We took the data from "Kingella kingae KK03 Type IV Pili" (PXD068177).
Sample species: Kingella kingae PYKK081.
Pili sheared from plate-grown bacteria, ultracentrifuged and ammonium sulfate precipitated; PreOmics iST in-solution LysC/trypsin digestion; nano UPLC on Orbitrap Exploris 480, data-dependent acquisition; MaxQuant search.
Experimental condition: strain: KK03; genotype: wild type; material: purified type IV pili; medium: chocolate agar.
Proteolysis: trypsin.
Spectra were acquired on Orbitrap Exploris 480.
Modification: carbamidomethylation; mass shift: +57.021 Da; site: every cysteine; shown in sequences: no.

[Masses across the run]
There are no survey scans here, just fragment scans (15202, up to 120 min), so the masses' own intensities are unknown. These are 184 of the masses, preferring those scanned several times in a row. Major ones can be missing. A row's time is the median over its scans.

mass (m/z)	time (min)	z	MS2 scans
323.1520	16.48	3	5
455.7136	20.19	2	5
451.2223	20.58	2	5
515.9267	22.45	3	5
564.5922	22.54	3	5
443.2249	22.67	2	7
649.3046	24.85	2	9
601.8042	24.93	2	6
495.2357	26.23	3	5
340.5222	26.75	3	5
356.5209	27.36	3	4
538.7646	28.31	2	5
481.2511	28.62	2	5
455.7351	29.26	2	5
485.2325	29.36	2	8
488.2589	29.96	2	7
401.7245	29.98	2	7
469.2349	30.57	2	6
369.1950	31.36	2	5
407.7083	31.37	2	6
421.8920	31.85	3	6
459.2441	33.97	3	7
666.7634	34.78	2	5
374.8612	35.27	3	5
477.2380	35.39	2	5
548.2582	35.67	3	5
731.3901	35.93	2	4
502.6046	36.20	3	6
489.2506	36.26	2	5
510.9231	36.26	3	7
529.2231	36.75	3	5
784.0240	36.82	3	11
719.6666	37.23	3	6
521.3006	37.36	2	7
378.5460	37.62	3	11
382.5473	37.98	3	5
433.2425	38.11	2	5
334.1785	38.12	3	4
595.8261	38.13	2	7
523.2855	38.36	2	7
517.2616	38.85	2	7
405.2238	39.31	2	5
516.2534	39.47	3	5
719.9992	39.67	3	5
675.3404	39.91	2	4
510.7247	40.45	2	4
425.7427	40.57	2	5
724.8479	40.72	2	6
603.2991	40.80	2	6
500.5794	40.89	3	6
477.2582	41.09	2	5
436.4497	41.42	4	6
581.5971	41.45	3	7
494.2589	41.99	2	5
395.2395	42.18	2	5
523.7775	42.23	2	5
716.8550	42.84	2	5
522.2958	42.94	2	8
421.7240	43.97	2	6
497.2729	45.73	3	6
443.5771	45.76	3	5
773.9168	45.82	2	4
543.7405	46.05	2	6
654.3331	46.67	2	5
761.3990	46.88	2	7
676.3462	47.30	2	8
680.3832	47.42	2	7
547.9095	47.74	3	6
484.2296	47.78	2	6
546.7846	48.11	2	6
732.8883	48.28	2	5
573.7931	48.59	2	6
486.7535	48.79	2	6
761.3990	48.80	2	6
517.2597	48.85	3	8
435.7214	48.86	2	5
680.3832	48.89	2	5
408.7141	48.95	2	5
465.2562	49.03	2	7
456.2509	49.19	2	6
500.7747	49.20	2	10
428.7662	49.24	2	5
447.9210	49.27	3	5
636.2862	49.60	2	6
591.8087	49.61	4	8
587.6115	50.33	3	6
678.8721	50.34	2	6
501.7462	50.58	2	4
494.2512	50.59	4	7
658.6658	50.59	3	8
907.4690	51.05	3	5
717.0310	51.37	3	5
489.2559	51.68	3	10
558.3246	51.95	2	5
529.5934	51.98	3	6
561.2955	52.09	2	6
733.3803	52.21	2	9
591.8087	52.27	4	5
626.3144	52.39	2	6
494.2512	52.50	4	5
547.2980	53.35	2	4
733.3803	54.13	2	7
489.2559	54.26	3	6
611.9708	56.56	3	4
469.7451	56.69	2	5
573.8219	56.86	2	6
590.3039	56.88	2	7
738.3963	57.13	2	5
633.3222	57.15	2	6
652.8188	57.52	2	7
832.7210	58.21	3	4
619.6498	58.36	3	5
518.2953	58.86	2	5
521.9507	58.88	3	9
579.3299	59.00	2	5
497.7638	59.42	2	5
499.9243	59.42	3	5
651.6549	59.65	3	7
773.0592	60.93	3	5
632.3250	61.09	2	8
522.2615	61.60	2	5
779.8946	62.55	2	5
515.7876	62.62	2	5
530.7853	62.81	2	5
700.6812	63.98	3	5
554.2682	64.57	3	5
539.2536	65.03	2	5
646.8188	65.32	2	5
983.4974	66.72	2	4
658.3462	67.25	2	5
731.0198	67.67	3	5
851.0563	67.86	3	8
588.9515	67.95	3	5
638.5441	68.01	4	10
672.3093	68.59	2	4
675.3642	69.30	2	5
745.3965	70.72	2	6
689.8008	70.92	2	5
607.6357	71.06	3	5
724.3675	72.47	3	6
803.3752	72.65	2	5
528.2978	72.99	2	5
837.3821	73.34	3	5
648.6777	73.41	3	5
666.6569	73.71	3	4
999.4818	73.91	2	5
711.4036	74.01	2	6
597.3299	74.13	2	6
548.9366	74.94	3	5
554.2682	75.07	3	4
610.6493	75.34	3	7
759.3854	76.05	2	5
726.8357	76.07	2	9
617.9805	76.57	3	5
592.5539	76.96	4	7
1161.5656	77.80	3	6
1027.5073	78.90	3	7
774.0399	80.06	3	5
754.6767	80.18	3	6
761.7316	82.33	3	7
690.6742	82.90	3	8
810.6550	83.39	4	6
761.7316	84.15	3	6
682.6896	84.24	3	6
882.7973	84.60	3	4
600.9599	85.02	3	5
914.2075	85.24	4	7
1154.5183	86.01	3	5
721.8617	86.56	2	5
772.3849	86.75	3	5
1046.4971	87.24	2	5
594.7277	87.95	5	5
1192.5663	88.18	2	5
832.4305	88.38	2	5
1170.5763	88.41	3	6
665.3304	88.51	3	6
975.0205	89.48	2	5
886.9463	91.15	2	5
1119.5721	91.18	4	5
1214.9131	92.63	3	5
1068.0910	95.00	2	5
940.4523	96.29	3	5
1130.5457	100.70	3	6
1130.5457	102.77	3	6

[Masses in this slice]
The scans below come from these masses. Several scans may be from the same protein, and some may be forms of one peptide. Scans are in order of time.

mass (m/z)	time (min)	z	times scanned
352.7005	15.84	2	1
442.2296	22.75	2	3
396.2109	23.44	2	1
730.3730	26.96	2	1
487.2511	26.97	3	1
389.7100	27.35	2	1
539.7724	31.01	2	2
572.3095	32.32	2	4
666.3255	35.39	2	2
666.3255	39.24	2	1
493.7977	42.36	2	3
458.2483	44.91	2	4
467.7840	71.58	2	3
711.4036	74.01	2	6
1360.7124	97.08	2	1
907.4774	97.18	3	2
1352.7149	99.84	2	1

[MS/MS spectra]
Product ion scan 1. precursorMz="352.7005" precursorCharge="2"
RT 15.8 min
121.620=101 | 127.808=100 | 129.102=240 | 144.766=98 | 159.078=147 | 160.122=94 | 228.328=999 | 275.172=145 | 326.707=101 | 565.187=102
Best hit: TGTVAAGK
Posterior probability: 40%
Runners-up: nothing close
Annotated peaks:
121.620=101 (?) | 127.808=100 (?) | 129.102=240 (y1-H2O) | 144.766=98 (?) | 159.078=147 (b2) | 160.122=94 (?) | 228.328=999 (?) | 275.172=145 (y3) | 326.707=101 (?) | 565.187=102 (?)

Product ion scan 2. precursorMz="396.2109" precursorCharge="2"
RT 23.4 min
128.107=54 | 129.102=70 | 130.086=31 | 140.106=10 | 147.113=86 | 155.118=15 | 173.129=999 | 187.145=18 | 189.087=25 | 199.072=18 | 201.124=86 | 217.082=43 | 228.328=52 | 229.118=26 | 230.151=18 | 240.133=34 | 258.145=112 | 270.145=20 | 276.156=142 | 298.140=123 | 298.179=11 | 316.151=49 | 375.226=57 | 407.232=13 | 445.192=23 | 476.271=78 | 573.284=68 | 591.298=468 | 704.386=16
Best hit: SIDTVEK
Posterior probability: 99%
Runners-up: nothing close
Annotated peaks:
128.107=54 (?) | 129.102=70 (y1-H2O) | 130.086=31 (y1-NH3) | 140.106=10 (?) | 147.113=86 (y1) | 155.118=15 (?) | 173.129=999 (a2) | 187.145=18 (?) | 189.087=25 (internal DT-CO) | 199.072=18 (internal DT-H2O) | 201.124=86 (b2) | 217.082=43 (internal DT) | 228.328=52 (?) | 229.118=26 (internal ID) | 230.151=18 (?) | 240.133=34 (?) | 258.145=112 (y2-H2O) | 270.145=20 (?) | 276.156=142 (y2) | 298.140=123 (b3-H2O) | 298.179=11 (?) | 316.151=49 (b3) | 375.226=57 (y3) | 407.232=13 (?) | 445.192=23 (internal DTVE) | 476.271=78 (y4) | 573.284=68 (y5-H2O) | 591.298=468 (y5) | 704.386=16 (y6)

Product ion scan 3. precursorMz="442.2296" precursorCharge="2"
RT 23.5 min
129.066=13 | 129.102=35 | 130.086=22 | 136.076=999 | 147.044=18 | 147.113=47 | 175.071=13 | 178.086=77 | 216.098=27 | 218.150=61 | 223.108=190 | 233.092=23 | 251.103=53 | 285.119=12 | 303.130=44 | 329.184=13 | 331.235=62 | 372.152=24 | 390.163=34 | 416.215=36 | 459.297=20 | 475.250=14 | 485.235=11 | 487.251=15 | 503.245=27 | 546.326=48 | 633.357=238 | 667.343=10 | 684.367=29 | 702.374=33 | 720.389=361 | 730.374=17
Best hit: YSSSQLAK
Posterior probability: 99%
Runners-up: nothing close
Annotated peaks:
129.066=13 (?) | 129.102=35 (y1-H2O) | 130.086=22 (y1-NH3) | 136.076=999 (Imm-Y) | 147.044=18 (?) | 147.113=47 (y1) | 175.071=13 (internal SS) | 178.086=77 (?) | 216.098=27 (internal SQ) | 218.150=61 (y2) | 223.108=190 (a2) | 233.092=23 (b2-H2O) | 251.103=53 (b2) | 285.119=12 (internal SSQ-H2O) | 303.130=44 (internal SSQ) | 329.184=13 (internal SQL) | 331.235=62 (y3) | 372.152=24 (?) | 390.163=34 (internal SSSQ) | 416.215=36 (internal SSQL) | 459.297=20 (y4) | 475.250=14 (?) | 485.235=11 (?) | 487.251=15 (?) | 503.245=27 (?) | 546.326=48 (y5) | 633.357=238 (y6) | 667.343=10 (?) | 684.367=29 (?) | 702.374=33 (y7-H2O) | 720.389=361 (y7) | 730.374=17 (?)

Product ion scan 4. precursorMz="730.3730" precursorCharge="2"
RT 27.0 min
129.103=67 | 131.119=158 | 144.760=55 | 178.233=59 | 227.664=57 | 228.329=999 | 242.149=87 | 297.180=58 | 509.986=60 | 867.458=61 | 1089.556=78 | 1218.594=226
Best hit: LQEDANNIESAKK
Posterior probability: 60%
Runners-up: nothing close
Annotated peaks:
129.103=67 (y1-H2O) | 131.119=158 (?) | 144.760=55 (?) | 178.233=59 (?) | 227.664=57 (?) | 228.329=999 (?) | 242.149=87 (b2) | 297.180=58 (?) | 509.986=60 (?) | 867.458=61 (?) | 1089.556=78 (y10) | 1218.594=226 (y11)

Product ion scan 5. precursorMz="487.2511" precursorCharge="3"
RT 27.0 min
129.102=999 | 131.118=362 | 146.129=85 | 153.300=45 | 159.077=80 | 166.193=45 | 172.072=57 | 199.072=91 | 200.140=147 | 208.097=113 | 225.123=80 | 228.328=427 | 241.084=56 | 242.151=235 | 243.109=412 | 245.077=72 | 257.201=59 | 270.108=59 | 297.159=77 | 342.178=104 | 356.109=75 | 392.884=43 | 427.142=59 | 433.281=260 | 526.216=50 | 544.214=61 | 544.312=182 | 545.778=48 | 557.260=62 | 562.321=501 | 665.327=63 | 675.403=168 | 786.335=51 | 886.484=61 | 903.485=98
Best hit: LQEDANNIESAKK
Posterior probability: 90%
Runners-up: nothing close
Annotated peaks:
129.102=999 (y1-H2O) | 131.118=362 (?) | 146.129=85 (?) | 153.300=45 (?) | 159.077=80 (?) | 166.193=45 (?) | 172.072=57 (?) | 199.072=91 (?) | 200.140=147 (?) | 208.097=113 (?) | 225.123=80 (b2-NH3) | 228.328=427 (?) | 241.084=56 (?) | 242.151=235 (b2) | 243.109=412 (?) | 245.077=72 (?) | 257.201=59 (?) | 270.108=59 (?) | 297.159=77 (?) | 342.178=104 (internal NNI) | 356.109=75 (?) | 392.884=43 (?) | 427.142=59 (?) | 433.281=260 (y4) | 526.216=50 (?) | 544.214=61 (?) | 544.312=182 (y5-H2O) | 545.778=48 (?) | 557.260=62 (b5) | 562.321=501 (y5) | 665.327=63 (y12-NH3^2) | 675.403=168 (y6) | 786.335=51 (?) | 886.484=61 (?) | 903.485=98 (y8)

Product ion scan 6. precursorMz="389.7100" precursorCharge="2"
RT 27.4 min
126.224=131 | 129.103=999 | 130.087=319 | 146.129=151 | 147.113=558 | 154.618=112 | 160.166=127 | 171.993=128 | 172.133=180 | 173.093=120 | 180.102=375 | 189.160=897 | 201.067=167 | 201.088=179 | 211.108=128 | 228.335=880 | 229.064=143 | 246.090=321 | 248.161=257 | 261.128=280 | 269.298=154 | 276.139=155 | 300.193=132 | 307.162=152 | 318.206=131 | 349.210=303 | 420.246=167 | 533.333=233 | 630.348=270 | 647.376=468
Best hit: MNLATTK
Posterior probability: 99%
Runners-up: nothing close
Annotated peaks:
126.224=131 (?) | 129.103=999 (y1-H2O) | 130.087=319 (y1-NH3) | 146.129=151 (?) | 147.113=558 (y1) | 154.618=112 (?) | 160.166=127 (?) | 171.993=128 (?) | 172.133=180 (?) | 173.093=120 (?) | 180.102=375 (?) | 189.160=897 (?) | 201.067=167 (?) | 201.088=179 (?) | 211.108=128 (?) | 228.335=880 (?) | 229.064=143 (b2-NH3) | 246.090=321 (b2) | 248.161=257 (y2) | 261.128=280 (?) | 269.298=154 (?) | 276.139=155 (?) | 300.193=132 (?) | 307.162=152 (?) | 318.206=131 (?) | 349.210=303 (y3) | 420.246=167 (y4) | 533.333=233 (y5) | 630.348=270 (y6-NH3) | 647.376=468 (y6)

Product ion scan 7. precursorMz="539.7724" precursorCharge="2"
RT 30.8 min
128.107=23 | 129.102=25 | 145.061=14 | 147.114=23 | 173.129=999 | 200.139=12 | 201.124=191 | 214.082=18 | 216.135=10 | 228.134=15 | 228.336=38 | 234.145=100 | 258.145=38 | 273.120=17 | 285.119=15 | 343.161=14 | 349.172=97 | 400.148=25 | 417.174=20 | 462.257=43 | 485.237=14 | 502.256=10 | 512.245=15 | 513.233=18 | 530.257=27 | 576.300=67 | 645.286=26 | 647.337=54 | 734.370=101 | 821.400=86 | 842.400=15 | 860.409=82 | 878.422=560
Best hit: SLGSSANIDSK
Posterior probability: 99%
Runners-up: nothing close
Annotated peaks:
128.107=23 (?) | 129.102=25 (y1-H2O) | 145.061=14 (internal GS) | 147.114=23 (y1) | 173.129=999 (a2) | 200.139=12 (internal NI-CO) | 201.124=191 (b2) | 214.082=18 (?) | 216.135=10 (y2-H2O) | 228.134=15 (internal NI) | 228.336=38 (?) | 234.145=100 (y2) | 258.145=38 (b3) | 273.120=17 (internal SAN) | 285.119=15 (?) | 343.161=14 (internal NID) | 349.172=97 (y3) | 400.148=25 (?) | 417.174=20 (?) | 462.257=43 (y4) | 485.237=14 (b6-H2O) | 502.256=10 (?) | 512.245=15 (?) | 513.233=18 (?) | 530.257=27 (?) | 576.300=67 (y5) | 645.286=26 (?) | 647.337=54 (y6) | 734.370=101 (y7) | 821.400=86 (y8) | 842.400=15 (?) | 860.409=82 (y9-H2O) | 878.422=560 (y9)

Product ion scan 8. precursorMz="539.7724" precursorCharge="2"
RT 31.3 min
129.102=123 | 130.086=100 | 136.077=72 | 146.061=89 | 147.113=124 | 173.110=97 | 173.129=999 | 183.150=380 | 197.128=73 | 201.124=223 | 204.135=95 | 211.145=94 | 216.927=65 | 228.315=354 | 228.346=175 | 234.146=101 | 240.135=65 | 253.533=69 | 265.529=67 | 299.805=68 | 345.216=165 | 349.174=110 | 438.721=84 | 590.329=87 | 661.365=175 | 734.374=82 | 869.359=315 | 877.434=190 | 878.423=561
Same precursor as scan 7. Shared peaks include that scan's b2, y1, y2, y3, y7 and y9.
Best hit: SLGSSANIDSK
Posterior probability: 99%
Runners-up: nothing close
Annotated peaks:
129.102=123 (y1-H2O) | 130.086=100 (y1-NH3) | 136.077=72 (?) | 146.061=89 (?) | 147.113=124 (y1) | 173.110=97 (?) | 173.129=999 (a2) | 183.150=380 (?) | 197.128=73 (?) | 201.124=223 (b2) | 204.135=95 (?) | 211.145=94 (?) | 216.927=65 (?) | 228.315=354 (?) | 228.346=175 (?) | 234.146=101 (y2) | 240.135=65 (b3-H2O) | 253.533=69 (?) | 265.529=67 (?) | 299.805=68 (?) | 345.216=165 (?) | 349.174=110 (y3) | 438.721=84 (?) | 590.329=87 (?) | 661.365=175 (?) | 734.374=82 (y7) | 869.359=315 (?) | 877.434=190 (?) | 878.423=561 (y9)

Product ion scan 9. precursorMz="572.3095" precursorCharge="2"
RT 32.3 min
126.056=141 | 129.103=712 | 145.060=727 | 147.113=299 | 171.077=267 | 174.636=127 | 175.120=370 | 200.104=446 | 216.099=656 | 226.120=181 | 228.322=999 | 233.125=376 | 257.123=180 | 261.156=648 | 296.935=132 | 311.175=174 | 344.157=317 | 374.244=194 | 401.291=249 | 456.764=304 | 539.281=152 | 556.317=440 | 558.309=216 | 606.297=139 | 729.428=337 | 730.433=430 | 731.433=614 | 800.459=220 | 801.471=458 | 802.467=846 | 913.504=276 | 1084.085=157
Best hit: SGAQAGVQALNK
Posterior probability: 99%
Runners-up: nothing close
Annotated peaks:
126.056=141 (?) | 129.103=712 (y1-H2O) | 145.060=727 (b2) | 147.113=299 (y1) | 171.077=267 (?) | 174.636=127 (?) | 175.120=370 (?) | 200.104=446 (?) | 216.099=656 (b3) | 226.120=181 (?) | 228.322=999 (?) | 233.125=376 (?) | 257.123=180 (internal GAQ) | 261.156=648 (y2) | 296.935=132 (?) | 311.175=174 (?) | 344.157=317 (b4) | 374.244=194 (y3) | 401.291=249 (?) | 456.764=304 (?) | 539.281=152 (?) | 556.317=440 (y5-NH3) | 558.309=216 (?) | 606.297=139 (?) | 729.428=337 (y7) | 730.433=430 (?) | 731.433=614 (?) | 800.459=220 (y8) | 801.471=458 (?) | 802.467=846 (?) | 913.504=276 (?) | 1084.085=157 (?)

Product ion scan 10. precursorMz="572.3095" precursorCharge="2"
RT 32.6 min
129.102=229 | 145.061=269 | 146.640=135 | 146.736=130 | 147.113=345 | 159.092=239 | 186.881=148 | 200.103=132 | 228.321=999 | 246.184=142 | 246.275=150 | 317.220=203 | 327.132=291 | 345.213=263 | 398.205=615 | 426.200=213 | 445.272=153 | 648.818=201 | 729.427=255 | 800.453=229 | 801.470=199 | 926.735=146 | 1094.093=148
The same precursor as scan 9 and at about the same time. The peaks in common include that scan's b2, y1, y7 and y8.
Best hit: SGAQAGVQALNK
Posterior probability: 90%
Runners-up: nothing close
Annotated peaks:
129.102=229 (y1-H2O) | 145.061=269 (b2) | 146.640=135 (?) | 146.736=130 (?) | 147.113=345 (y1) | 159.092=239 (?) | 186.881=148 (?) | 200.103=132 (?) | 228.321=999 (?) | 246.184=142 (?) | 246.275=150 (?) | 317.220=203 (?) | 327.132=291 (b4-NH3) | 345.213=263 (?) | 398.205=615 (?) | 426.200=213 (?) | 445.272=153 (y4) | 648.818=201 (?) | 729.427=255 (y7) | 800.453=229 (y8) | 801.470=199 (?) | 926.735=146 (?) | 1094.093=148 (?)

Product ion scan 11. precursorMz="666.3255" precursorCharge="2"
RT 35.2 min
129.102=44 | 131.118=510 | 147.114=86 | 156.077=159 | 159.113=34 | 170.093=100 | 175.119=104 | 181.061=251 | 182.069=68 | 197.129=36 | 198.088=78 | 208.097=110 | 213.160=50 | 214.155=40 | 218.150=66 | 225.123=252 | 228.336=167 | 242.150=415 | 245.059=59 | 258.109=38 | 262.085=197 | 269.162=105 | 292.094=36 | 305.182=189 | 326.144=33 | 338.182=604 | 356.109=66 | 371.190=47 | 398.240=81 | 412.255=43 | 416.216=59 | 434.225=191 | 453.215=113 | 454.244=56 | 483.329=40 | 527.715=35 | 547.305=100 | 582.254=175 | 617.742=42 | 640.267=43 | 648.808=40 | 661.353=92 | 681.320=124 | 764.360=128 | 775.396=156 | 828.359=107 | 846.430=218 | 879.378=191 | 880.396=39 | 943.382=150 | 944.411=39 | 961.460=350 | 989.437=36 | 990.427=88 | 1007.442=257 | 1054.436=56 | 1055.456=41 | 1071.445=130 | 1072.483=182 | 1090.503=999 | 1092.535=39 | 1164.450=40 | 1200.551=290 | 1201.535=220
Compared with scan 5, the neutral mass is about 128.10 Da lighter. Shared peaks include scan 5's b2. Shifted by that mass: scan 5's y4 to 305.182 (y3 here), y5 to 434.225 (y4 here), y6 to 547.305 (y5 here), y8 to 775.396 (y7 here).
Best hit: LQEDANNIESAK
Posterior probability: 99%
Runners-up: nothing close
Annotated peaks:
129.102=44 (y1-H2O) | 131.118=510 (?) | 147.114=86 (y1) | 156.077=159 (?) | 159.113=34 (?) | 170.093=100 (?) | 175.119=104 (?) | 181.061=251 (?) | 182.069=68 (?) | 197.129=36 (?) | 198.088=78 (?) | 208.097=110 (?) | 213.160=50 (?) | 214.155=40 (a2) | 218.150=66 (y2) | 225.123=252 (b2-NH3) | 228.336=167 (?) | 242.150=415 (b2) | 245.059=59 (?) | 258.109=38 (internal QE) | 262.085=197 (?) | 269.162=105 (?) | 292.094=36 (?) | 305.182=189 (y3) | 326.144=33 (?) | 338.182=604 (?) | 356.109=66 (?) | 371.190=47 (b3) | 398.240=81 (?) | 412.255=43 (?) | 416.216=59 (y4-H2O) | 434.225=191 (y4) | 453.215=113 (?) | 454.244=56 (?) | 483.329=40 (?) | 527.715=35 (?) | 547.305=100 (y5) | 582.254=175 (?) | 617.742=42 (?) | 640.267=43 (?) | 648.808=40 (?) | 661.353=92 (y6) | 681.320=124 (?) | 764.360=128 (?) | 775.396=156 (y7) | 828.359=107 (?) | 846.430=218 (y8) | 879.378=191 (?) | 880.396=39 (?) | 943.382=150 (?) | 944.411=39 (?) | 961.460=350 (y9) | 989.437=36 (?) | 990.427=88 (?) | 1007.442=257 (?) | 1054.436=56 (?) | 1055.456=41 (?) | 1071.445=130 (?) | 1072.483=182 (y10-H2O) | 1090.503=999 (y10) | 1092.535=39 (?) | 1164.450=40 (?) | 1200.551=290 (y11-H2O) | 1201.535=220 (y11-NH3)
Probable co-eluting peptide: NM[Oxidation]QDM[Oxidation]VEDYR, 2+, precursor 666.76. Ions: y1 = 175.119; b2 = 262.085; y2 = 338.182; y4 = 582.254; y5 = 681.320; y6 = 828.359; y7 = 943.382; y8 = 1071.445

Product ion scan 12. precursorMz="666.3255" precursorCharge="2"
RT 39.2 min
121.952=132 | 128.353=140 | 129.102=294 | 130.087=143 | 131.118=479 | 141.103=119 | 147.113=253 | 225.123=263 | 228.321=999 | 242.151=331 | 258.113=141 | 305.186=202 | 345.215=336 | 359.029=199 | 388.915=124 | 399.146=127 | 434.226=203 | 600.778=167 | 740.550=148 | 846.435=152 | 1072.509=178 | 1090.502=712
Same precursor as scan 11, but 4 min later. Recurring here: scan 11's b2, y1, y3, y4, y8 and y10.
Best hit: LQEDANNIESAK
Posterior probability: 90%
Runners-up: nothing close
Annotated peaks:
121.952=132 (?) | 128.353=140 (?) | 129.102=294 (y1-H2O) | 130.087=143 (y1-NH3) | 131.118=479 (?) | 141.103=119 (?) | 147.113=253 (y1) | 225.123=263 (b2-NH3) | 228.321=999 (?) | 242.151=331 (b2) | 258.113=141 (?) | 305.186=202 (y3) | 345.215=336 (?) | 359.029=199 (?) | 388.915=124 (?) | 399.146=127 (?) | 434.226=203 (y4) | 600.778=167 (y11-H2O^2) | 740.550=148 (?) | 846.435=152 (y8) | 1072.509=178 (?) | 1090.502=712 (y10)

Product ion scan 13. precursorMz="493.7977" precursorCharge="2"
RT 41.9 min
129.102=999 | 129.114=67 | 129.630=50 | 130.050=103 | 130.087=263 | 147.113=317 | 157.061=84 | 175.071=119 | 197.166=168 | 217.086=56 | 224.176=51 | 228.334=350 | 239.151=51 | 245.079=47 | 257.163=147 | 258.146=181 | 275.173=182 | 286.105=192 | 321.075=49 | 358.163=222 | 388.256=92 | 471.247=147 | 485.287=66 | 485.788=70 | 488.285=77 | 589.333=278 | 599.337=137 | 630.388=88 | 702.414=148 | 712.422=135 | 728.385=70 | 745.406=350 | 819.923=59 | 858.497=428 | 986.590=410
Best hit: KLDELLQK
Posterior probability: 99%
Runners-up: nothing close
Annotated peaks:
129.102=999 (y1-H2O) | 129.114=67 (?) | 129.630=50 (?) | 130.050=103 (?) | 130.087=263 (y1-NH3) | 147.113=317 (y1) | 157.061=84 (?) | 175.071=119 (?) | 197.166=168 (?) | 217.086=56 (?) | 224.176=51 (b2-H2O) | 228.334=350 (?) | 239.151=51 (?) | 245.079=47 (?) | 257.163=147 (y2-H2O) | 258.146=181 (y2-NH3) | 275.173=182 (y2) | 286.105=192 (?) | 321.075=49 (?) | 358.163=222 (internal LDE) | 388.256=92 (y3) | 471.247=147 (internal LDEL) | 485.287=66 (precursor-NH3^2) | 485.788=70 (precursor-NH3^2+i) | 488.285=77 (?) | 589.333=278 (?) | 599.337=137 (b5) | 630.388=88 (y5) | 702.414=148 (?) | 712.422=135 (b6) | 728.385=70 (y6-NH3) | 745.406=350 (y6) | 819.923=59 (?) | 858.497=428 (y7) | 986.590=410 (precursor)

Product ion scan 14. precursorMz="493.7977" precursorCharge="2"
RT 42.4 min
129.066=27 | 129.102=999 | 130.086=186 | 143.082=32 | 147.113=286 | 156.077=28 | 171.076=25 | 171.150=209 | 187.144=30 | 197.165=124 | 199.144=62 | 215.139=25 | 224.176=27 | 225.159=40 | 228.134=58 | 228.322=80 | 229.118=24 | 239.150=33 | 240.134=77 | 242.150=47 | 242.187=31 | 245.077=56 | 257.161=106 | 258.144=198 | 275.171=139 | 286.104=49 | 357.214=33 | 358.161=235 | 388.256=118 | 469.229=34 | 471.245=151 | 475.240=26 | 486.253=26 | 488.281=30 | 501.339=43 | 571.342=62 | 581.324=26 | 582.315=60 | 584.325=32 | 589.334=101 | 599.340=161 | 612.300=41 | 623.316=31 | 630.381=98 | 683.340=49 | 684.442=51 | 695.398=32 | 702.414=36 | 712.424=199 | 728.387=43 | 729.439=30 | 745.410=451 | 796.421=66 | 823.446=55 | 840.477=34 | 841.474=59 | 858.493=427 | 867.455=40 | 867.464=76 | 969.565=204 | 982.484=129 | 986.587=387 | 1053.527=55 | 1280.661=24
The same precursor as scan 13. Recurring here: scan 13's b5, b6, y1, y2, y3, y5, y6 and y7.
Best hit: KLDELLQK
Posterior probability: 99%
Runners-up: nothing close
Annotated peaks:
129.066=27 (?) | 129.102=999 (y1-H2O) | 130.086=186 (y1-NH3) | 143.082=32 (?) | 147.113=286 (y1) | 156.077=28 (?) | 171.076=25 (?) | 171.150=209 (?) | 187.144=30 (?) | 197.165=124 (?) | 199.144=62 (?) | 215.139=25 (?) | 224.176=27 (b2-H2O) | 225.159=40 (b2-NH3) | 228.134=58 (?) | 228.322=80 (?) | 229.118=24 (internal LD) | 239.150=33 (?) | 240.134=77 (?) | 242.150=47 (internal LQ) | 242.187=31 (b2) | 245.077=56 (internal DE) | 257.161=106 (y2-H2O) | 258.144=198 (y2-NH3) | 275.171=139 (y2) | 286.104=49 (?) | 357.214=33 (b3) | 358.161=235 (internal LDE) | 388.256=118 (y3) | 469.229=34 (b4-NH3) | 471.245=151 (internal LDEL) | 475.240=26 (?) | 486.253=26 (b4) | 488.281=30 (?) | 501.339=43 (y4) | 571.342=62 (a5) | 581.324=26 (b5-H2O) | 582.315=60 (b5-NH3) | 584.325=32 (?) | 589.334=101 (?) | 599.340=161 (b5) | 612.300=41 (?) | 623.316=31 (?) | 630.381=98 (y5) | 683.340=49 (?) | 684.442=51 (?) | 695.398=32 (b6-NH3) | 702.414=36 (?) | 712.424=199 (b6) | 728.387=43 (y6-NH3) | 729.439=30 (?) | 745.410=451 (y6) | 796.421=66 (?) | 823.446=55 (?) | 840.477=34 (b7) | 841.474=59 (y7-NH3) | 858.493=427 (y7) | 867.455=40 (?) | 867.464=76 (?) | 969.565=204 (?) | 982.484=129 (?) | 986.587=387 (precursor) | 1053.527=55 (?) | 1280.661=24 (?)

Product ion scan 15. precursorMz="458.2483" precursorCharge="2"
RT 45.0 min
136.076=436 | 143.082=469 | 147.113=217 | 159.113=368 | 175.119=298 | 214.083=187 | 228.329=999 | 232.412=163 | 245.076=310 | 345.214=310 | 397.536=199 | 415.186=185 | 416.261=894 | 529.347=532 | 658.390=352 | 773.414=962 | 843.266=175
Best hit: AADELGIAR
Posterior probability: 99%
Runners-up: nothing close
Annotated peaks:
136.076=436 (?) | 143.082=469 (b2) | 147.113=217 (?) | 159.113=368 (?) | 175.119=298 (y1) | 214.083=187 (?) | 228.329=999 (?) | 232.412=163 (?) | 245.076=310 (internal DE) | 345.214=310 (?) | 397.536=199 (?) | 415.186=185 (internal DELG) | 416.261=894 (y4) | 529.347=532 (y5) | 658.390=352 (y6) | 773.414=962 (y7) | 843.266=175 (?)

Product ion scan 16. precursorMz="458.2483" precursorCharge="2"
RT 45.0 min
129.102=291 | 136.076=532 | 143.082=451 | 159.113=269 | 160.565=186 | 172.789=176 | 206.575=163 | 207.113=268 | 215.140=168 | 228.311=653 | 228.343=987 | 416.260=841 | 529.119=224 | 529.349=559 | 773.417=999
The same precursor as scan 15 and at about the same time. The peaks in common include that scan's b2, y4, y5 and y7.
Best hit: AADELGIAR
Posterior probability: 90%
Runners-up: nothing close
Annotated peaks:
129.102=291 (?) | 136.076=532 (?) | 143.082=451 (b2) | 159.113=269 (?) | 160.565=186 (?) | 172.789=176 (?) | 206.575=163 (?) | 207.113=268 (?) | 215.140=168 (?) | 228.311=653 (?) | 228.343=987 (?) | 416.260=841 (y4) | 529.119=224 (?) | 529.349=559 (y5) | 773.417=999 (y7)

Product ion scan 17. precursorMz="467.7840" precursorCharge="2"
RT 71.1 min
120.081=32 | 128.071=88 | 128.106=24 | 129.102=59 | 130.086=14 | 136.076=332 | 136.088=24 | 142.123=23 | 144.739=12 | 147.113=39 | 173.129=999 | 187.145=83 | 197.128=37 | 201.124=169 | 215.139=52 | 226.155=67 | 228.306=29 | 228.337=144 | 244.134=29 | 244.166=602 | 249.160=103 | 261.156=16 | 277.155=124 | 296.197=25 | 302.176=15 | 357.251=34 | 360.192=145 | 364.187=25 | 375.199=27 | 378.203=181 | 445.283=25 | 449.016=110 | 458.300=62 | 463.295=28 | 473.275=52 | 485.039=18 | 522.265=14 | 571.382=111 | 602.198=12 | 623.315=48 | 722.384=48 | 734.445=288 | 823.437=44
Best hit: SLYLTIPK
Posterior probability: 99%
Runners-up: nothing close
Annotated peaks:
120.081=32 (?) | 128.071=88 (?) | 128.106=24 (?) | 129.102=59 (y1-H2O) | 130.086=14 (y1-NH3) | 136.076=332 (Imm-Y) | 136.088=24 (?) | 142.123=23 (?) | 144.739=12 (?) | 147.113=39 (y1) | 173.129=999 (a2) | 187.145=83 (?) | 197.128=37 (?) | 201.124=169 (b2) | 215.139=52 (?) | 226.155=67 (y2-H2O) | 228.306=29 (?) | 228.337=144 (?) | 244.134=29 (?) | 244.166=602 (y2) | 249.160=103 (internal LY-CO) | 261.156=16 (?) | 277.155=124 (internal LY) | 296.197=25 (?) | 302.176=15 (?) | 357.251=34 (y3) | 360.192=145 (internal YLT-H2O) | 364.187=25 (b3) | 375.199=27 (?) | 378.203=181 (internal YLT) | 445.283=25 (?) | 449.016=110 (?) | 458.300=62 (y4) | 463.295=28 (?) | 473.275=52 (?) | 485.039=18 (?) | 522.265=14 (?) | 571.382=111 (y5) | 602.198=12 (?) | 623.315=48 (?) | 722.384=48 (?) | 734.445=288 (y6) | 823.437=44 (?)
Probable co-eluting peptide: ITVTFNNK, 2+, precursor 468.76. Ions: b2 = 215.139; y2 = 261.156; y3 = 375.199; y4 = 522.265; y5 = 623.315; y6 = 722.384; y7 = 823.437

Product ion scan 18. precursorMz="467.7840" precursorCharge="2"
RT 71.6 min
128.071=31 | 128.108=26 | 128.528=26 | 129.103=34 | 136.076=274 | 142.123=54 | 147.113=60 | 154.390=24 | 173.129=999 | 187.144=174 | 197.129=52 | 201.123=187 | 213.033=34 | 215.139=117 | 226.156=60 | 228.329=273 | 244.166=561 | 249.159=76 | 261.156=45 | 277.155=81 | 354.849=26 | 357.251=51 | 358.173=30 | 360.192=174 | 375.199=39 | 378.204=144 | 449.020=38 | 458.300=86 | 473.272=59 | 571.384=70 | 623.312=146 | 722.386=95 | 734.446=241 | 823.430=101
Same precursor as scan 17. Shared peaks include that scan's b2, y1, y2, y3, y4, y5 and y6.
Best hit: SLYLTIPK
Posterior probability: 99%
Runners-up: nothing close
Annotated peaks:
128.071=31 (?) | 128.108=26 (?) | 128.528=26 (?) | 129.103=34 (y1-H2O) | 136.076=274 (Imm-Y) | 142.123=54 (?) | 147.113=60 (y1) | 154.390=24 (?) | 173.129=999 (a2) | 187.144=174 (?) | 197.129=52 (?) | 201.123=187 (b2) | 213.033=34 (?) | 215.139=117 (?) | 226.156=60 (y2-H2O) | 228.329=273 (?) | 244.166=561 (y2) | 249.159=76 (internal LY-CO) | 261.156=45 (?) | 277.155=81 (internal LY) | 354.849=26 (?) | 357.251=51 (y3) | 358.173=30 (?) | 360.192=174 (internal YLT-H2O) | 375.199=39 (?) | 378.204=144 (internal YLT) | 449.020=38 (?) | 458.300=86 (y4) | 473.272=59 (?) | 571.384=70 (y5) | 623.312=146 (?) | 722.386=95 (?) | 734.446=241 (y6) | 823.430=101 (?)
Probable co-eluting peptide: ITVTFNNK, 2+, precursor 468.76. Ions: b2 = 215.139; y2 = 261.156; y3 = 375.199; y5 = 623.312; y6 = 722.386; y7 = 823.430

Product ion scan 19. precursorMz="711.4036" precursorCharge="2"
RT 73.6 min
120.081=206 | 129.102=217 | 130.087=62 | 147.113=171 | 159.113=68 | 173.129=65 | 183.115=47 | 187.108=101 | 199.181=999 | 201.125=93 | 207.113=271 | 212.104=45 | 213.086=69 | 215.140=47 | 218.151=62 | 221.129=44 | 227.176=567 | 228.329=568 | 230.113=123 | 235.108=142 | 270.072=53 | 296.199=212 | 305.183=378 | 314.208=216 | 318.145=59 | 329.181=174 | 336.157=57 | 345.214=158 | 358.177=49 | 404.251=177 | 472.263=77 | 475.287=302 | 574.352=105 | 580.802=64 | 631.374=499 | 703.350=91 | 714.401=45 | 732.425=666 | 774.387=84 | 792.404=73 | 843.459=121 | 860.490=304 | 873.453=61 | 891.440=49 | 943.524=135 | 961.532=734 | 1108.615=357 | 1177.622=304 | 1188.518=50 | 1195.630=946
Best hit: LLSFTQTGVAVSAK
Posterior probability: 99%
Runners-up: nothing close
Annotated peaks:
120.081=206 (Imm-F) | 129.102=217 (y1-H2O) | 130.087=62 (y1-NH3) | 147.113=171 (y1) | 159.113=68 (internal VS-CO) | 173.129=65 (?) | 183.115=47 (?) | 187.108=101 (internal VS) | 199.181=999 (a2) | 201.125=93 (y2-NH3) | 207.113=271 (internal SF-CO) | 212.104=45 (internal TQ-H2O) | 213.086=69 (?) | 215.140=47 (?) | 218.151=62 (y2) | 221.129=44 (?) | 227.176=567 (b2) | 228.329=568 (?) | 230.113=123 (internal TQ) | 235.108=142 (internal SF) | 270.072=53 (?) | 296.199=212 (b3-H2O) | 305.183=378 (y3) | 314.208=216 (b3) | 318.145=59 (internal SFT-H2O) | 329.181=174 (internal TGVA) | 336.157=57 (internal SFT) | 345.214=158 (?) | 358.177=49 (?) | 404.251=177 (y4) | 472.263=77 (y10-H2O^2) | 475.287=302 (y5) | 574.352=105 (y6) | 580.802=64 (?) | 631.374=499 (y7) | 703.350=91 (?) | 714.401=45 (?) | 732.425=666 (y8) | 774.387=84 (?) | 792.404=73 (?) | 843.459=121 (y9-NH3) | 860.490=304 (y9) | 873.453=61 (?) | 891.440=49 (?) | 943.524=135 (y10-H2O) | 961.532=734 (y10) | 1108.615=357 (y11) | 1177.622=304 (y12-H2O) | 1188.518=50 (?) | 1195.630=946 (y12)

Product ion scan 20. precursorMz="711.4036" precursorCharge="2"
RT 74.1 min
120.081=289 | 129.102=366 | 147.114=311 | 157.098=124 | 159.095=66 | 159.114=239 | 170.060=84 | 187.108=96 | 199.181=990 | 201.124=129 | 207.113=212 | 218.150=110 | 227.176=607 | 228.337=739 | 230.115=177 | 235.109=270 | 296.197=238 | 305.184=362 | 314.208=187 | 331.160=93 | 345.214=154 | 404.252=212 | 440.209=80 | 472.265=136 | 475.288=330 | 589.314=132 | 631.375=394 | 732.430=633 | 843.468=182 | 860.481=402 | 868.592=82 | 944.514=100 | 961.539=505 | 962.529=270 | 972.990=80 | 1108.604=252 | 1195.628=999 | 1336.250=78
The same precursor as scan 19. The peaks in common include that scan's y4, y5, y7, y8, y9, y10, y11 and y12.
Best hit: LLSFTQTGVAVSAK
Posterior probability: 99%
Runners-up: nothing close
Annotated peaks:
120.081=289 (Imm-F) | 129.102=366 (y1-H2O) | 147.114=311 (y1) | 157.098=124 (internal GV) | 159.095=66 (?) | 159.114=239 (internal VS-CO) | 170.060=84 (?) | 187.108=96 (internal VS) | 199.181=990 (a2) | 201.124=129 (y2-NH3) | 207.113=212 (internal SF-CO) | 218.150=110 (y2) | 227.176=607 (b2) | 228.337=739 (?) | 230.115=177 (internal TQ) | 235.109=270 (internal SF) | 296.197=238 (b3-H2O) | 305.184=362 (y3) | 314.208=187 (b3) | 331.160=93 (internal TQT) | 345.214=154 (?) | 404.252=212 (y4) | 440.209=80 (?) | 472.265=136 (y10-H2O^2) | 475.288=330 (y5) | 589.314=132 (y12-H2O^2) | 631.375=394 (y7) | 732.430=633 (y8) | 843.468=182 (y9-NH3) | 860.481=402 (y9) | 868.592=82 (?) | 944.514=100 (y10-NH3) | 961.539=505 (y10) | 962.529=270 (?) | 972.990=80 (?) | 1108.604=252 (y11) | 1195.628=999 (y12) | 1336.250=78 (?)

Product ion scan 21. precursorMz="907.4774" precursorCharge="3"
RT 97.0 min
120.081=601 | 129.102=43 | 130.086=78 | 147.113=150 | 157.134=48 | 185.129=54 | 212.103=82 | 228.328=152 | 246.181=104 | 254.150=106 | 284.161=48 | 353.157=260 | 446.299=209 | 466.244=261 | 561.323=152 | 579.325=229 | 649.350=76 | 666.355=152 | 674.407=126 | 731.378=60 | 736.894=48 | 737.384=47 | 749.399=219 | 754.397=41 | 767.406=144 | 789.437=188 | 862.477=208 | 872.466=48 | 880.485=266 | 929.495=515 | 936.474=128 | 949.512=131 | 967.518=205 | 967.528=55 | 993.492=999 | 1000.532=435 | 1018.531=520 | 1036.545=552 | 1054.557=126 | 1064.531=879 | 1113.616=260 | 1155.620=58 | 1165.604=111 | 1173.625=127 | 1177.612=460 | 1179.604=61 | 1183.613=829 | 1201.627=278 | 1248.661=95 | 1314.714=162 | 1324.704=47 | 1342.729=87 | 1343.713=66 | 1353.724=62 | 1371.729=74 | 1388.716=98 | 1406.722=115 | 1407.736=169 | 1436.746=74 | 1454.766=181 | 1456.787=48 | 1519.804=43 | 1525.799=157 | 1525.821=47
Best hit: TNHILSTLSSFLGTALAGM[Oxidation]DLDSLVK
Posterior probability: 99%
Runners-up: nothing close
Annotated peaks:
120.081=601 (Imm-F) | 129.102=43 (y1-H2O) | 130.086=78 (y1-NH3) | 147.113=150 (y1) | 157.134=48 (internal AL-CO) | 185.129=54 (internal AL) | 212.103=82 (?) | 228.328=152 (?) | 246.181=104 (y2) | 254.150=106 (?) | 284.161=48 (?) | 353.157=260 (b3) | 446.299=209 (y4) | 466.244=261 (b4) | 561.323=152 (y5) | 579.325=229 (b5) | 649.350=76 (b12-NH3^2) | 666.355=152 (b6) | 674.407=126 (y6) | 731.378=60 (?) | 736.894=48 (b14^2) | 737.384=47 (?) | 749.399=219 (b7-H2O) | 754.397=41 (?) | 767.406=144 (b7) | 789.437=188 (y7) | 862.477=208 (b8-H2O) | 872.466=48 (?) | 880.485=266 (b8) | 929.495=515 (y9-CH4SO) | 936.474=128 (y8) | 949.512=131 (b9-H2O) | 967.518=205 (b9) | 967.528=55 (?) | 993.492=999 (y9) | 1000.532=435 (y10-CH4SO) | 1018.531=520 (?) | 1036.545=552 (b10-H2O) | 1054.557=126 (b10) | 1064.531=879 (y10) | 1113.616=260 (y11-CH4SO) | 1155.620=58 (?) | 1165.604=111 (?) | 1173.625=127 (a11) | 1177.612=460 (y11) | 1179.604=61 (?) | 1183.613=829 (b11-H2O) | 1201.627=278 (b11) | 1248.661=95 (y12) | 1314.714=162 (b12) | 1324.704=47 (?) | 1342.729=87 (y14-CH4SO) | 1343.713=66 (?) | 1353.724=62 (b13-H2O) | 1371.729=74 (b13) | 1388.716=98 (y14-H2O) | 1406.722=115 (y14) | 1407.736=169 (y14+i) | 1436.746=74 (?) | 1454.766=181 (b14-H2O) | 1456.787=48 (?) | 1519.804=43 (y15) | 1525.799=157 (b15-H2O) | 1525.821=47 (?)

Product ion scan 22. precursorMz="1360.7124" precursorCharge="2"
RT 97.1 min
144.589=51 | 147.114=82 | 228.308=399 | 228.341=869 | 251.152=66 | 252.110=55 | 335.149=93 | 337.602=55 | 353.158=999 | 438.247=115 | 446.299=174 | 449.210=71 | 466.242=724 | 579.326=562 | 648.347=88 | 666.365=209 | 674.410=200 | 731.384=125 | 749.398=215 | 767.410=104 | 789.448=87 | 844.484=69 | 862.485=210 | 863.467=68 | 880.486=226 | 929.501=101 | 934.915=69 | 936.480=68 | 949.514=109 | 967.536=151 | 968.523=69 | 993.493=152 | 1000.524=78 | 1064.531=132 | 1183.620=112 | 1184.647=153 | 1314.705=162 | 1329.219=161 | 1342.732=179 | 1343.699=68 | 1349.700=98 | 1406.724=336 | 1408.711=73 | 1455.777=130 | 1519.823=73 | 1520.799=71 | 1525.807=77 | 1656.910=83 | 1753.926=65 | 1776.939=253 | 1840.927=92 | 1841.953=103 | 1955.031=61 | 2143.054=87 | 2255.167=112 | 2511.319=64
Same neutral mass as scan 21, in a different charge state and at about the same time. Shared peaks include that scan's y4, y6, y7, y8, y9, y10, y14 and y15.
Best hit: TNHILSTLSSFLGTALAGM[Oxidation]DLDSLVK
Posterior probability: 99%
Runners-up: nothing close
Annotated peaks:
144.589=51 (?) | 147.114=82 (y1) | 228.308=399 (?) | 228.341=869 (?) | 251.152=66 (internal HI) | 252.110=55 (internal NH) | 335.149=93 (b3-H2O) | 337.602=55 (?) | 353.158=999 (b3) | 438.247=115 (a4) | 446.299=174 (y4) | 449.210=71 (b4-NH3) | 466.242=724 (b4) | 579.326=562 (b5) | 648.347=88 (b6-H2O) | 666.365=209 (b6) | 674.410=200 (y6) | 731.384=125 (?) | 749.398=215 (b7-H2O) | 767.410=104 (b7) | 789.448=87 (y7) | 844.484=69 (?) | 862.485=210 (b8-H2O) | 863.467=68 (b8-NH3) | 880.486=226 (b8) | 929.501=101 (y9-CH4SO) | 934.915=69 (?) | 936.480=68 (y8) | 949.514=109 (b9-H2O) | 967.536=151 (b9) | 968.523=69 (y19-H2O^2) | 993.493=152 (y9) | 1000.524=78 (?) | 1064.531=132 (y10) | 1183.620=112 (b11-H2O) | 1184.647=153 (y23^2) | 1314.705=162 (b12) | 1329.219=161 (?) | 1342.732=179 (y14-CH4SO) | 1343.699=68 (?) | 1349.700=98 (y13) | 1406.724=336 (y14) | 1408.711=73 (?) | 1455.777=130 (?) | 1519.823=73 (y15) | 1520.799=71 (?) | 1525.807=77 (b15-H2O) | 1656.910=83 (b16) | 1753.926=65 (y17) | 1776.939=253 (y18-CH4SO) | 1840.927=92 (y18) | 1841.953=103 (?) | 1955.031=61 (?) | 2143.054=87 (b21-NH3) | 2255.167=112 (y22) | 2511.319=64 (?)

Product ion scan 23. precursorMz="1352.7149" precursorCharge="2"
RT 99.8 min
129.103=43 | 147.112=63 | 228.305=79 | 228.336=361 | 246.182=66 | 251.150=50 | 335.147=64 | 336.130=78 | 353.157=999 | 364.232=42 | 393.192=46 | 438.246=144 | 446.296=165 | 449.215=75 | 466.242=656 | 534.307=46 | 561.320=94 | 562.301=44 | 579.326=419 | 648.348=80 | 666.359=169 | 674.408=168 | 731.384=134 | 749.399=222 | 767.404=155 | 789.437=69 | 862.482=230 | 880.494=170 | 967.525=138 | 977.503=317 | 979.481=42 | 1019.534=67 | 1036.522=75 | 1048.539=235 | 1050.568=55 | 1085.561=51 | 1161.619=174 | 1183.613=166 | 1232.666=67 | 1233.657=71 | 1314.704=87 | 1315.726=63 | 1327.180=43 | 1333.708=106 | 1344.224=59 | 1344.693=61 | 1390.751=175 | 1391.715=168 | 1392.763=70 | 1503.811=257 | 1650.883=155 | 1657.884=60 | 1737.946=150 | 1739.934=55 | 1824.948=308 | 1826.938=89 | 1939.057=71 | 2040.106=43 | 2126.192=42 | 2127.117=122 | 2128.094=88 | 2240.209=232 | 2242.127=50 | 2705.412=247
Relative to scan 22, the neutral mass is about 15.99 Da lighter. The peaks in common include scan 22's b7, b8, b9, b12, y1, y4, y6 and y7. Shifted by that mass: that scan's y9 to 977.503, y10 to 1048.539, y13 to 1333.708, y15 to 1503.811, y18 to 1824.948.
Best hit: TNHILSTLSSFLGTALAGMDLDSLVK
Posterior probability: 99%
Runners-up: nothing close
Annotated peaks:
129.103=43 (y1-H2O) | 147.112=63 (y1) | 228.305=79 (?) | 228.336=361 (?) | 246.182=66 (y2) | 251.150=50 (internal HI) | 335.147=64 (b3-H2O) | 336.130=78 (b3-NH3) | 353.157=999 (b3) | 364.232=42 (?) | 393.192=46 (?) | 438.246=144 (a4) | 446.296=165 (y4) | 449.215=75 (b4-NH3) | 466.242=656 (b4) | 534.307=46 (?) | 561.320=94 (y5) | 562.301=44 (b5-NH3) | 579.326=419 (b5) | 648.348=80 (b6-H2O) | 666.359=169 (b6) | 674.408=168 (y6) | 731.384=134 (?) | 749.399=222 (b7-H2O) | 767.404=155 (b7) | 789.437=69 (y7) | 862.482=230 (b8-H2O) | 880.494=170 (b8) | 967.525=138 (b9) | 977.503=317 (y9) | 979.481=42 (?) | 1019.534=67 (?) | 1036.522=75 (?) | 1048.539=235 (y10) | 1050.568=55 (?) | 1085.561=51 (?) | 1161.619=174 (y11) | 1183.613=166 (b11-H2O) | 1232.666=67 (y12) | 1233.657=71 (?) | 1314.704=87 (b12) | 1315.726=63 (?) | 1327.180=43 (?) | 1333.708=106 (y13) | 1344.224=59 (precursor-NH3^2) | 1344.693=61 (?) | 1390.751=175 (?) | 1391.715=168 (?) | 1392.763=70 (?) | 1503.811=257 (y15) | 1650.883=155 (y16) | 1657.884=60 (?) | 1737.946=150 (?) | 1739.934=55 (?) | 1824.948=308 (y18) | 1826.938=89 (?) | 1939.057=71 (?) | 2040.106=43 (?) | 2126.192=42 (?) | 2127.117=122 (?) | 2128.094=88 (?) | 2240.209=232 (?) | 2242.127=50 (b22-NH3) | 2705.412=247 (?)

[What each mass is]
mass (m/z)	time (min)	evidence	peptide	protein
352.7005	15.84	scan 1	TGTVAAGK (only a guess)	rtxA, if the peptide is right
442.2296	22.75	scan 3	YSSSQLAK	rtxA
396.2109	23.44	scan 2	SIDTVEK	rtxA
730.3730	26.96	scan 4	LQEDANNIESAKK (uncertain)	rtxA, if the peptide is right
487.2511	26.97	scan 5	LQEDANNIESAKK	rtxA
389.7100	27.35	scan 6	MNLATTK	rtxA
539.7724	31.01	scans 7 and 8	SLGSSANIDSK	rtxA
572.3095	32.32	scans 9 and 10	SGAQAGVQALNK	rtxA
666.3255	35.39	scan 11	LQEDANNIESAK	rtxA
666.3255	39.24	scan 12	LQEDANNIESAK	rtxA
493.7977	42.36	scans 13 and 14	KLDELLQK	rtxA
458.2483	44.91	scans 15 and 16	AADELGIAR	rtxA
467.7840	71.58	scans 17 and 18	SLYLTIPK	rtxA
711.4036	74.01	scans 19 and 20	LLSFTQTGVAVSAK	rtxA
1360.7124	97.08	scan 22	TNHILSTLSSFLGTALAGM[Oxidation]DLDSLVK	rtxA
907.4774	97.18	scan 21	TNHILSTLSSFLGTALAGM[Oxidation]DLDSLVK	rtxA
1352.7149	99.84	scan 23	TNHILSTLSSFLGTALAGMDLDSLVK	rtxA

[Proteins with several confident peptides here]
- Scans 2, 3, 5, 6, 7, 8, 9, 10, 11, 12, 13, 14, 15, 16, 17, 18, 19, 20, 21, 22 and 23: 12 peptides of Cytolysin RtxA (rtxA, A1YKW7). These scans cover residues 1-7, 12-23, 45-52, 68-137 and 141-166 of its 956 residues. Scans 1 and 4 may belong here too.